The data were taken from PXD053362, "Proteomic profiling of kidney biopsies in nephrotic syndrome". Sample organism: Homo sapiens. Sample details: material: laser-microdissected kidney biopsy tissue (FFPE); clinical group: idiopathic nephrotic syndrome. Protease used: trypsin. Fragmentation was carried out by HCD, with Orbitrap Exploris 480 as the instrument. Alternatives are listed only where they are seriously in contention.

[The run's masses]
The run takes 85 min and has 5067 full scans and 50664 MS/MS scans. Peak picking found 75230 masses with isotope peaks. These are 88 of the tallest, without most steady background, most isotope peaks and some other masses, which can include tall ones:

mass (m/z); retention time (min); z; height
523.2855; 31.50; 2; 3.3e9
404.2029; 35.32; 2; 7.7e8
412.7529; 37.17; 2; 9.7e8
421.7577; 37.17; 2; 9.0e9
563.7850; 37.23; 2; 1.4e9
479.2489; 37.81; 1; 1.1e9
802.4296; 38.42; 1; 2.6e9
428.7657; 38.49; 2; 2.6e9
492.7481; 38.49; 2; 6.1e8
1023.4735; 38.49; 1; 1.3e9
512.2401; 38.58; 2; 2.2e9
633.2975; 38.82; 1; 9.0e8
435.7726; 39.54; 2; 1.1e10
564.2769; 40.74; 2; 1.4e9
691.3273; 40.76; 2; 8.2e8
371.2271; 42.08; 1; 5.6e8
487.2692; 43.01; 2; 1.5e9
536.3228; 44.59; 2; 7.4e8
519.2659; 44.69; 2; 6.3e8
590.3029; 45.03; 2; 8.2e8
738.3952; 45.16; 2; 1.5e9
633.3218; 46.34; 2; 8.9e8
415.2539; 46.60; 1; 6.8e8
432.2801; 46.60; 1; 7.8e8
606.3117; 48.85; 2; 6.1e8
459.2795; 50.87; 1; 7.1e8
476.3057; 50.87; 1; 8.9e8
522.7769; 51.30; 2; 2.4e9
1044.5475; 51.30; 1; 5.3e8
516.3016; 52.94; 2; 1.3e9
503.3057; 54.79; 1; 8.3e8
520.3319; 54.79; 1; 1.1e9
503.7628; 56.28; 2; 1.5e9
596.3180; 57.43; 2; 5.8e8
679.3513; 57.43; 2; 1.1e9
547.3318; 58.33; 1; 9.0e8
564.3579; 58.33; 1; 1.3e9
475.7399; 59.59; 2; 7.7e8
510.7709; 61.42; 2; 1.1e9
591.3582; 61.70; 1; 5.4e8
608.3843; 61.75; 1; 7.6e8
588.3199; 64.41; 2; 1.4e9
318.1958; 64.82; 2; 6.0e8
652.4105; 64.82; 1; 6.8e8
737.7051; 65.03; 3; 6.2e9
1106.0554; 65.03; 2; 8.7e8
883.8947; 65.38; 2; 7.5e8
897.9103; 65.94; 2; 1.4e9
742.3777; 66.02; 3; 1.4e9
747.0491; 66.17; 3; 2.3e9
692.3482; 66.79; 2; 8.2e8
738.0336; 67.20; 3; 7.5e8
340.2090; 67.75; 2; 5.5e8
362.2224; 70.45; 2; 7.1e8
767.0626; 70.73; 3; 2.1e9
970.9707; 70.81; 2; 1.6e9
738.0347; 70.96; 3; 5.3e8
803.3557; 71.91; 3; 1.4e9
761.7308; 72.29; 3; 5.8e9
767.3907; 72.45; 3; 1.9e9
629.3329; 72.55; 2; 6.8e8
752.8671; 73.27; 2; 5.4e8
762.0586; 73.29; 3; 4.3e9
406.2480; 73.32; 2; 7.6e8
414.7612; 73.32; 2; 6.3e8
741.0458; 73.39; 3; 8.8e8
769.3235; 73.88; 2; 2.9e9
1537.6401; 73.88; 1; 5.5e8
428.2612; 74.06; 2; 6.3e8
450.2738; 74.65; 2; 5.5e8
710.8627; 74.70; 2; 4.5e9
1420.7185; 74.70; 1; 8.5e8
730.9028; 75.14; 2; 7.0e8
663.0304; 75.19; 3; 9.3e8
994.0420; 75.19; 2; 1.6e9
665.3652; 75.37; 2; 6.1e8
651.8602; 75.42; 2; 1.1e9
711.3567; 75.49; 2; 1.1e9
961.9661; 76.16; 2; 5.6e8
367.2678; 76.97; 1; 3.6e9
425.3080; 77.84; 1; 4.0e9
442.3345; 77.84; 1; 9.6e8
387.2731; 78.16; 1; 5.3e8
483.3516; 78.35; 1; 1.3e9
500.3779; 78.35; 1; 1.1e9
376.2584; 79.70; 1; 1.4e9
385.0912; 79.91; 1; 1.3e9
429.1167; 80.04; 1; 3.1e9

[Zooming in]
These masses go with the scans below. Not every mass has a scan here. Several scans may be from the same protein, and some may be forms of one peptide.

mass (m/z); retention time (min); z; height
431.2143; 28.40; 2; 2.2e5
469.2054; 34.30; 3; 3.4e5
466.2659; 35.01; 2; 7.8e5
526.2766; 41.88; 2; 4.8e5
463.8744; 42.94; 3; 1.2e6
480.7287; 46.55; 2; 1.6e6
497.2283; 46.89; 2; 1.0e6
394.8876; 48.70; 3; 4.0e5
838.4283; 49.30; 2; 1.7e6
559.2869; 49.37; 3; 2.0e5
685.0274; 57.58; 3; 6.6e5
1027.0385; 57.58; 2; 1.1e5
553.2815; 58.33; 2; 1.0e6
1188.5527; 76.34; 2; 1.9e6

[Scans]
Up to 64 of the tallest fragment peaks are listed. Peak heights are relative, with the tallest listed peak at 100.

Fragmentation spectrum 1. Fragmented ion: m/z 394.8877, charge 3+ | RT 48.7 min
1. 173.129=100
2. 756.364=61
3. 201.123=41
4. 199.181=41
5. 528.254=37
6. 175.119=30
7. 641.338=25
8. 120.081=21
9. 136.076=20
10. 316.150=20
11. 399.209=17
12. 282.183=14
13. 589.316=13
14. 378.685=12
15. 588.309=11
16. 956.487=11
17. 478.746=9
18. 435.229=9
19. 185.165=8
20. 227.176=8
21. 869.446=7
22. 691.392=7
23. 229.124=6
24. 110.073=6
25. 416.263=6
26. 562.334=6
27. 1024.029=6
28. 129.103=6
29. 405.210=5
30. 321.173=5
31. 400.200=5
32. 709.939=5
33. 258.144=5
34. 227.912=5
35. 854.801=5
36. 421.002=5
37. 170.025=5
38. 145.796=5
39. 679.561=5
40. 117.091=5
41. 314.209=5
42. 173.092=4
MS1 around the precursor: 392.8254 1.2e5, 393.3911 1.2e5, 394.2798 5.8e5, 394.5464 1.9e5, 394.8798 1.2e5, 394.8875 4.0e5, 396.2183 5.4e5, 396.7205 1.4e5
Annotation:
int(LS-CO)	173.129
y6	756.364
int(LS)	201.123
a2	199.181
y4	528.254
y1	175.119
y5	641.338
int(SLD)	316.150
y3	399.209
y6++	378.685
y8	956.487
y8++	478.746
y7++	435.229
b2	227.176
y7	869.446
imm(H)	110.073
y5++	321.173
b3	314.209
Candidate sequences:
1. ILSLDIESHR - high

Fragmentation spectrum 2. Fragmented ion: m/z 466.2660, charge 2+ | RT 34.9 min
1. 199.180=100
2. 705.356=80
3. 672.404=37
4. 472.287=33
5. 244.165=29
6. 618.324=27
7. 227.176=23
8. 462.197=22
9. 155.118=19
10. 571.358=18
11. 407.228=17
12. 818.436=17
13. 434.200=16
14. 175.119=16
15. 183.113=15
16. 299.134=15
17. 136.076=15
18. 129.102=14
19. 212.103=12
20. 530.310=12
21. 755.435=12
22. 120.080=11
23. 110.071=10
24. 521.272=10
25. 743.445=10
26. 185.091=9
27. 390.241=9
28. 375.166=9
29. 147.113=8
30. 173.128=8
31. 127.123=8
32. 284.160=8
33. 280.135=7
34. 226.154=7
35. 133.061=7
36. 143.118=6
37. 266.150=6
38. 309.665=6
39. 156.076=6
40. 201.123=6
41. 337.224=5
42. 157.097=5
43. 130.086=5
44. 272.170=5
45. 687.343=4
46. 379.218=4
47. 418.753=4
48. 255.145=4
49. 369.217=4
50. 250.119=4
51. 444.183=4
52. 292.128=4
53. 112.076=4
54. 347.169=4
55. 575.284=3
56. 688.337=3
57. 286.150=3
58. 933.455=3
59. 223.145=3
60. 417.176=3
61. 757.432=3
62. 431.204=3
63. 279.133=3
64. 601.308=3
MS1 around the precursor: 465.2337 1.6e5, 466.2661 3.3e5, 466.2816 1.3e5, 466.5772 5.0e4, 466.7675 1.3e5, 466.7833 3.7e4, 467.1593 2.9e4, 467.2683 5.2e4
Annotation:
a2	199.180
y6	705.356
y2	244.165
y5	618.324
b2	227.176
int(SPNY)	462.197
y3	407.228
y7	818.436
int(IS-H2O)	183.113
int(SPN)	299.134
imm(Y)	136.076
y1-H2O	129.102
int(PN)	212.103
y4	521.272
int(SP)	185.091
int(PNY)	375.166
y1	147.113
int(IS-CO)	173.128
y2-H2O	226.154
y5++	309.665
int(IS)	201.123
int(SP-CO)	157.097
y1-NH3	130.086
y6-H2O	687.343
Candidate sequences:
1. IISPNYPK - high

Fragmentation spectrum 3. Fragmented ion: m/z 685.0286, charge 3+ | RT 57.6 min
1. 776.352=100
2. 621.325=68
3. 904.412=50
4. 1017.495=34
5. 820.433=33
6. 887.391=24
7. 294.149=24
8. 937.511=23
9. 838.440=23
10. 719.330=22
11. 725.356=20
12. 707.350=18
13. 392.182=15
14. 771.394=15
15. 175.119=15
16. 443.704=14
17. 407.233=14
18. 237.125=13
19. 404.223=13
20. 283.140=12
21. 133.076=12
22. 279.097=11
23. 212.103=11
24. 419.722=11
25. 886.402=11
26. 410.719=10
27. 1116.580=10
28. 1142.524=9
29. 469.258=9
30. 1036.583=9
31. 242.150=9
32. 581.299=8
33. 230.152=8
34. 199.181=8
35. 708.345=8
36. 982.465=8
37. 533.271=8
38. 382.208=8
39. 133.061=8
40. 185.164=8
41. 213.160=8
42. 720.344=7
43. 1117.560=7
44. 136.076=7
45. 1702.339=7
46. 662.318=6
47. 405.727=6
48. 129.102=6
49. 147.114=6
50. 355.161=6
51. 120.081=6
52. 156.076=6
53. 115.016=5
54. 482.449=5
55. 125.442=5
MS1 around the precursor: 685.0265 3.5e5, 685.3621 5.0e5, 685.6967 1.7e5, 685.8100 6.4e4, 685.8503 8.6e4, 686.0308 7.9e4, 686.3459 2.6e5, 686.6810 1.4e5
Annotation:
y7	776.352
y8	904.412
y9	1017.495
b9-H2O	820.433
y8-NH3	887.391
b10	937.511
b9	838.440
y6	719.330
b8	725.356
b8-H2O	707.350
y1	175.119
y8-H2O++	443.704
y3	404.223
b3	283.140
b2	212.103
y8-H2O	886.402
b11	1036.583
int(LQ)	242.150
b6	581.299
y4	533.271
b4	382.208
int(IV-CO)	185.164
int(IV)	213.160
Candidate sequences:
1. NPAVQAGSIVVLQGGEETQR - high

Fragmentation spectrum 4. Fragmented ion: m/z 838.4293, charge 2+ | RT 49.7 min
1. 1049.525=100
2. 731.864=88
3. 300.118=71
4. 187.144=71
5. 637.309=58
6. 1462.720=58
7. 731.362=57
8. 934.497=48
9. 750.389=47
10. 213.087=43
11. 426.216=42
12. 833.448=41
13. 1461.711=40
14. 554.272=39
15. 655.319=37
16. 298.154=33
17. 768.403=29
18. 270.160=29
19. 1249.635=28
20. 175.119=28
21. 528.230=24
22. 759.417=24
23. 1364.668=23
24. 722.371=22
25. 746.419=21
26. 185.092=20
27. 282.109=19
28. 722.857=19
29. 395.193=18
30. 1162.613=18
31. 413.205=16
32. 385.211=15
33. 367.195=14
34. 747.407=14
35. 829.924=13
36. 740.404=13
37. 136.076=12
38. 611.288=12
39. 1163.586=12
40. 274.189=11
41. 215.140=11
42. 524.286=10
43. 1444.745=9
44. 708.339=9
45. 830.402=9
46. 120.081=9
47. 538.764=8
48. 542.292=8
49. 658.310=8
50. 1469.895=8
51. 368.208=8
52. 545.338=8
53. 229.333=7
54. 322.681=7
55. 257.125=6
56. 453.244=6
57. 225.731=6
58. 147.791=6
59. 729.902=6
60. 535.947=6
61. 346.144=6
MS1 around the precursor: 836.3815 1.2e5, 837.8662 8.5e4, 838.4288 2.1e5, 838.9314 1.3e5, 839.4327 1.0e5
Annotation:
y10	1049.525
y14++ M+1	731.864
int(PDS)	300.118
a2	187.144
y14 M+1	1462.720
y14++	731.362
y9	934.497
y8	833.448
y14	1461.711
y12	1249.635
y1	175.119
int(PDSID)	528.230
y13	1364.668
y14-H2O++	722.371
y7	746.419
int(PDS-H2O)	282.109
y14-NH3++	722.857
y11	1162.613
int(IPDS)	413.205
prec-NH3++	829.924
y2	274.189
b2	215.140
y5	545.338
Candidate sequences:
1. TIPDSIDTSSNTAVVR - high

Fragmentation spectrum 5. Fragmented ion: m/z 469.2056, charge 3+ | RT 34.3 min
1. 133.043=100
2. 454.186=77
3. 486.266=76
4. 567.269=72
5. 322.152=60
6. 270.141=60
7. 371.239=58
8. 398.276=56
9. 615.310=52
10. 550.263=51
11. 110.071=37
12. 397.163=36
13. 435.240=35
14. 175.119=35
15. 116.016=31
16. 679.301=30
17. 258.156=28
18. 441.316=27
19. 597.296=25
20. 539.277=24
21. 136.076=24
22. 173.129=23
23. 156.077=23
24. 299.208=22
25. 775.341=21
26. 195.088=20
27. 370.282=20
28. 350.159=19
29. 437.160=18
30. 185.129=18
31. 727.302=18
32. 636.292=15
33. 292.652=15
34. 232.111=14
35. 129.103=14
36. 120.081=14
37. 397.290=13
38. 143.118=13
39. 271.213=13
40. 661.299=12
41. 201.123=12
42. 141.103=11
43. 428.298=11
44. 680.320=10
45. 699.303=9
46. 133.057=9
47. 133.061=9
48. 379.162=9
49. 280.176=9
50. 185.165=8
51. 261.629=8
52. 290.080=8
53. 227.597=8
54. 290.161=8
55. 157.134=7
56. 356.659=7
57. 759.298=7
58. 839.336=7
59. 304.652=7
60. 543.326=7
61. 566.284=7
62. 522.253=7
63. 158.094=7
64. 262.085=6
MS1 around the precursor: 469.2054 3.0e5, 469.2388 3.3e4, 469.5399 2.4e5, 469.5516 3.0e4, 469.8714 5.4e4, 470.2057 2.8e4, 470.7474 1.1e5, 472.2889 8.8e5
Annotation:
a1	133.043
b4	454.186
y4-CH4SO	486.266
b5	567.269
y2	322.152
y3-CH4SO	371.239
y5-CH4SO	615.310
y4	550.263
imm(H)	110.071
b3	397.163
y3	435.240
y1	175.119
y5	679.301
y2-CH4SO	258.156
a5	539.277
y6-CH4SO	775.341
int(HG)	195.088
b6	727.302
a2	232.111
y5-H2O	661.299
a6	699.303
b3-H2O	379.162
int(C[Carbamidomethyl]E)	290.080
b4++	227.597
y6	839.336
y1-NH3	158.094
int(C[Carbamidomethyl]E-CO)	262.085
Candidate sequences:
1. C[Carbamidomethyl]VHGIC[Carbamidomethyl]EDLM[Oxidation]R - high

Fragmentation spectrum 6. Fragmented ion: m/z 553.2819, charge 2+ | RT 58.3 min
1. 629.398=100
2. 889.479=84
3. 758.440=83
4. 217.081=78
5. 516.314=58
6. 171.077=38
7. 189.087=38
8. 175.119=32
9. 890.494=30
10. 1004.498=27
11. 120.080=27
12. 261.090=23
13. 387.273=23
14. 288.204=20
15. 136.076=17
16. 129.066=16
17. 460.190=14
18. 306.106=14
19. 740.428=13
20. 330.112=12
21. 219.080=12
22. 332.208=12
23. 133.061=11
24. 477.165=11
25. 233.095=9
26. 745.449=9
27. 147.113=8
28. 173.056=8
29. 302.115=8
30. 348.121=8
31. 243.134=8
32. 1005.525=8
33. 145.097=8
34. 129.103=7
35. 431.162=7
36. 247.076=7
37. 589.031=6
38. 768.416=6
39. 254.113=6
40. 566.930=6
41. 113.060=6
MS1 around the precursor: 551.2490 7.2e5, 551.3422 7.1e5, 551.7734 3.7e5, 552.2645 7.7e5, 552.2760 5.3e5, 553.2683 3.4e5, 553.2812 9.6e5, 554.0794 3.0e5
Annotation:
y5	629.398
y7	889.479
y6	758.440
b2	217.081
y4	516.314
a2	189.087
y1	175.119
y8	1004.498
int(ME)	261.090
y3	387.273
y2	288.204
y6-H2O	740.428
b3-H2O	330.112
int(DM-CO)	219.080
b4	477.165
int(ME-CO)	233.095
b3	348.121
int(EL)	243.134
int(DM)	247.076
Candidate sequences:
1. TDMELEVLR - high

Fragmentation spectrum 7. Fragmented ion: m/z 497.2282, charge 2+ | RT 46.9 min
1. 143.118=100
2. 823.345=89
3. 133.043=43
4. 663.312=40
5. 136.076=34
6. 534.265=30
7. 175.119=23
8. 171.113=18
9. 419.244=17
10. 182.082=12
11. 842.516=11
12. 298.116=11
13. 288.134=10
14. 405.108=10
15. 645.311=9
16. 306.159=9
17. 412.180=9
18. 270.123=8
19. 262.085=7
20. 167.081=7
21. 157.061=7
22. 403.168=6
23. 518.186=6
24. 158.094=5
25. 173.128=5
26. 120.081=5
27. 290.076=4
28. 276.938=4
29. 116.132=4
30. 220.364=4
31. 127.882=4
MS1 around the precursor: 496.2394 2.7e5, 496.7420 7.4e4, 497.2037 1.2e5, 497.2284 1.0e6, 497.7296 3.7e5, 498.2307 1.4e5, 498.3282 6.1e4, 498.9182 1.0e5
Annotation:
a2	143.118
y6	823.345
imm(C(cam))	133.043
y5	663.312
y4	534.265
y1	175.119
b2	171.113
y3	419.244
int(C[Carbamidomethyl]ED)	405.108
y5-H2O	645.311
y2	306.159
y6++	412.180
y6-H2O++	403.168
y1-NH3	158.094
Candidate sequences:
1. GIC[Carbamidomethyl]EDLMR - high

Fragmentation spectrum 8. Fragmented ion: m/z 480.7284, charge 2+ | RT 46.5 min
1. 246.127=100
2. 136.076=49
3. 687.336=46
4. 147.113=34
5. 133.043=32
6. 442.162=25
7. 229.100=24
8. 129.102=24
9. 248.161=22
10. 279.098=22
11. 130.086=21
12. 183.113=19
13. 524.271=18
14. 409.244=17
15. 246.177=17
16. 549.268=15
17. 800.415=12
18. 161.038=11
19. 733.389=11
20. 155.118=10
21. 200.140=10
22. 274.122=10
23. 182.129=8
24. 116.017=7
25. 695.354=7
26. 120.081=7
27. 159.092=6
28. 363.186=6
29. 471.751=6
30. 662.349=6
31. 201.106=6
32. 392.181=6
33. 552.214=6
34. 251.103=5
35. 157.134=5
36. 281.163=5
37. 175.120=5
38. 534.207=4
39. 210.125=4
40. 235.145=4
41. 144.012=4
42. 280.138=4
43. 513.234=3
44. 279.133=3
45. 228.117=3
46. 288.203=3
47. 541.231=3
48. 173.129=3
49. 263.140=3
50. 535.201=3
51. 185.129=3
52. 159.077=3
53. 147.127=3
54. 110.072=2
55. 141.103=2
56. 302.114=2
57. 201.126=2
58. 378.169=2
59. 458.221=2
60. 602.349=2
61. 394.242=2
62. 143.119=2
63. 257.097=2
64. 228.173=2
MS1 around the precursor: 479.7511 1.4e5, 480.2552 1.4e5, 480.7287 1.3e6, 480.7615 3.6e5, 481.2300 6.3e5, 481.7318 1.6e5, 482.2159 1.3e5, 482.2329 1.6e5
Annotation:
a2	246.127
imm(Y)	136.076
y5	687.336
y1	147.113
a1	133.043
int(YDY)	442.162
y1-H2O	129.102
int(YD)	279.098
y1-NH3	130.086
y4	524.271
y3	409.244
y6	800.415
b2	274.122
int(LYD)	392.181
b4	552.214
int(YD-CO)	251.103
b4-H2O	534.207
int(YV-CO)	235.145
int(YDYV)	541.231
int(YV)	263.140
int(DYV)	378.169
y2-H2O	228.173
Candidate sequences:
1. C[Carbamidomethyl]LYDYVK - high

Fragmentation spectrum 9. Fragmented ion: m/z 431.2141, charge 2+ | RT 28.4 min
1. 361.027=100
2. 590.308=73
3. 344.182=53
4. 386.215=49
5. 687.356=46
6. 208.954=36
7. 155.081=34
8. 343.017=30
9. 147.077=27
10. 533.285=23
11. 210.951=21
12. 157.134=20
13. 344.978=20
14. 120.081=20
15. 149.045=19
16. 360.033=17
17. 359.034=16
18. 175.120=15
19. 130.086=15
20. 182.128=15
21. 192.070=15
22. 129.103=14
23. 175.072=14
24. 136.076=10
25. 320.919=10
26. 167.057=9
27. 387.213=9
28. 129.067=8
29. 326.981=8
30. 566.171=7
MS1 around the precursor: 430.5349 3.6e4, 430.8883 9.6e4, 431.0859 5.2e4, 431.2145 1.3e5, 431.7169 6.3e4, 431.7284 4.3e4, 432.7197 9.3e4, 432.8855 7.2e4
Annotation:
y5	590.308
y6++	344.182
y3	386.215
y6	687.356
int(PG)	155.081
a2	147.077
y4	533.285
imm(F)	120.081
y1	175.120
b2	175.072
Candidate sequences:
1. SSPGFPNR - high

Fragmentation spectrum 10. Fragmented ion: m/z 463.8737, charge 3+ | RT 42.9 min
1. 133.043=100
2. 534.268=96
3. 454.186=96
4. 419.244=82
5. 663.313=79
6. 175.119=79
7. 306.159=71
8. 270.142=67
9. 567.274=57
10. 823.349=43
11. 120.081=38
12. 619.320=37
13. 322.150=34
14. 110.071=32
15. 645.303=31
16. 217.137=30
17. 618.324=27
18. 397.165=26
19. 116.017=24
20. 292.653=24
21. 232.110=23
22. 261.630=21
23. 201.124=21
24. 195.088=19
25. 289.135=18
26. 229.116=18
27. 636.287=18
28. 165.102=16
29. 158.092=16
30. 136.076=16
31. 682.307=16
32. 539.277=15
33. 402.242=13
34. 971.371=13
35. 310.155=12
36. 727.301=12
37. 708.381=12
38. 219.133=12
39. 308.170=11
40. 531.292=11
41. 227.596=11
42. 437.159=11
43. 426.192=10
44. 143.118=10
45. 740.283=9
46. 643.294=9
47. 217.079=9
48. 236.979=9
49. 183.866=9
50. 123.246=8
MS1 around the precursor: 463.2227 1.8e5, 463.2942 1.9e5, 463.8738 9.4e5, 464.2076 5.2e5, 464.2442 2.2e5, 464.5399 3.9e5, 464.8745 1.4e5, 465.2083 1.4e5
Compared with scan 5, this peptide measures about 16.00 Da lighter. Recurring here: that scan's b3, b4, b4++, b5, b6 and y1. Moved by the same mass: scan 5's y2 to 306.159, y3 to 419.244, y4 to 534.268, y5 to 663.313, y6 to 823.349.
Annotation:
a1	133.043
y4	534.268
b4	454.186
y3	419.244
y5	663.313
y1	175.119
y2	306.159
b5	567.274
y6	823.349
imm(H)	110.071
y5-H2O	645.303
b3	397.165
a2	232.110
int(DL-CO)	201.124
int(HG)	195.088
y2-NH3	289.135
int(DL)	229.116
y1-NH3	158.092
a5	539.277
b8	971.371
b6	727.301
int(HGI)	308.170
b4++	227.596
a4	426.192
Candidate sequences:
1. C[Carbamidomethyl]VHGIC[Carbamidomethyl]EDLMR - high

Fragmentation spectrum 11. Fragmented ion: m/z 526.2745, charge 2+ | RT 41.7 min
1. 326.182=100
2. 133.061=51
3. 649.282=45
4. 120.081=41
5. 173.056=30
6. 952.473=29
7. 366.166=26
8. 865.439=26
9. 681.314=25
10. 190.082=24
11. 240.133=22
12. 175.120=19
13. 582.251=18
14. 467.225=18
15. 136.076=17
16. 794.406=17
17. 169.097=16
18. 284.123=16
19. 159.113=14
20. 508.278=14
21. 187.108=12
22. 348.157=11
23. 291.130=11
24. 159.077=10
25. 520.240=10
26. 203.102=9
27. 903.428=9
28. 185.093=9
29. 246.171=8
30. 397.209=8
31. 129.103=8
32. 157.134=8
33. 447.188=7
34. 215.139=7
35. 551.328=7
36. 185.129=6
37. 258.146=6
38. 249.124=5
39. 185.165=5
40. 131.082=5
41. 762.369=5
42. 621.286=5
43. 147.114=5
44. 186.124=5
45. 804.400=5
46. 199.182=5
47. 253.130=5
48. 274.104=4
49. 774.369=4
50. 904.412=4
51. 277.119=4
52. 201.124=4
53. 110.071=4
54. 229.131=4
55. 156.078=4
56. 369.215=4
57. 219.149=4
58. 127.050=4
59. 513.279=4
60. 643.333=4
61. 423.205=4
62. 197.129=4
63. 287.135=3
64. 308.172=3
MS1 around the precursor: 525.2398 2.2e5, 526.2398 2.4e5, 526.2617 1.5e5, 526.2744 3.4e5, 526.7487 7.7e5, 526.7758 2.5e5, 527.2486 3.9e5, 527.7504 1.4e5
Annotation:
y8	952.473
y7	865.439
y5	681.314
b3-H2O	240.133
y1	175.120
y4	582.251
y3	467.225
imm(Y)	136.076
y6	794.406
b2-H2O	169.097
a2	159.113
b2	187.108
b3	258.146
y2-NH3	287.135
Candidate sequences:
1. VSALVDYER - high

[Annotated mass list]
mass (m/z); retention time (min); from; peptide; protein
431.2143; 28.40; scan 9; SSPGFPNR; CUBN
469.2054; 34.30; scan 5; C[Carbamidomethyl]VHGIC[Carbamidomethyl]EDLM[Oxidation]R; CUBN
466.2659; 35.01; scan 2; IISPNYPK; CUBN
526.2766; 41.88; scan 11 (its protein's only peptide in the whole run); VSALVDYER; CDHR2 (rests on one peptide)
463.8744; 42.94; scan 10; C[Carbamidomethyl]VHGIC[Carbamidomethyl]EDLMR; CUBN
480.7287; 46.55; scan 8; C[Carbamidomethyl]LYDYVK; CUBN
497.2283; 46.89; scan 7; GIC[Carbamidomethyl]EDLMR; CUBN
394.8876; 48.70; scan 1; ILSLDIESHR; CUBN
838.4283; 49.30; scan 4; TIPDSIDTSSNTAVVR; CUBN
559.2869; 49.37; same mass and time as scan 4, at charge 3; TIPDSIDTSSNTAVVR; CUBN
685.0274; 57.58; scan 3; NPAVQAGSIVVLQGGEETQR; PEPD
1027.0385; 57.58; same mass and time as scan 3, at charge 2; NPAVQAGSIVVLQGGEETQR; PEPD
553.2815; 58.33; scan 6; TDMELEVLR; PEPD
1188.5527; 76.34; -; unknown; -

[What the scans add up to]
- Scans 1, 2, 4, 5, 7, 8, 9 and 10: 7 peptides of Cubilin (CUBN, O60494). These scans cover residues 225-235, 1403-1410, 2021-2030, 2414-2429, 2931-2938 and 3215-3221 of its 3623 residues.
- Scans 3 and 6: 2 peptides of Xaa-Pro dipeptidase (PEPD, P12955). These scans cover residues 37-56 and 188-196 of its 493 residues.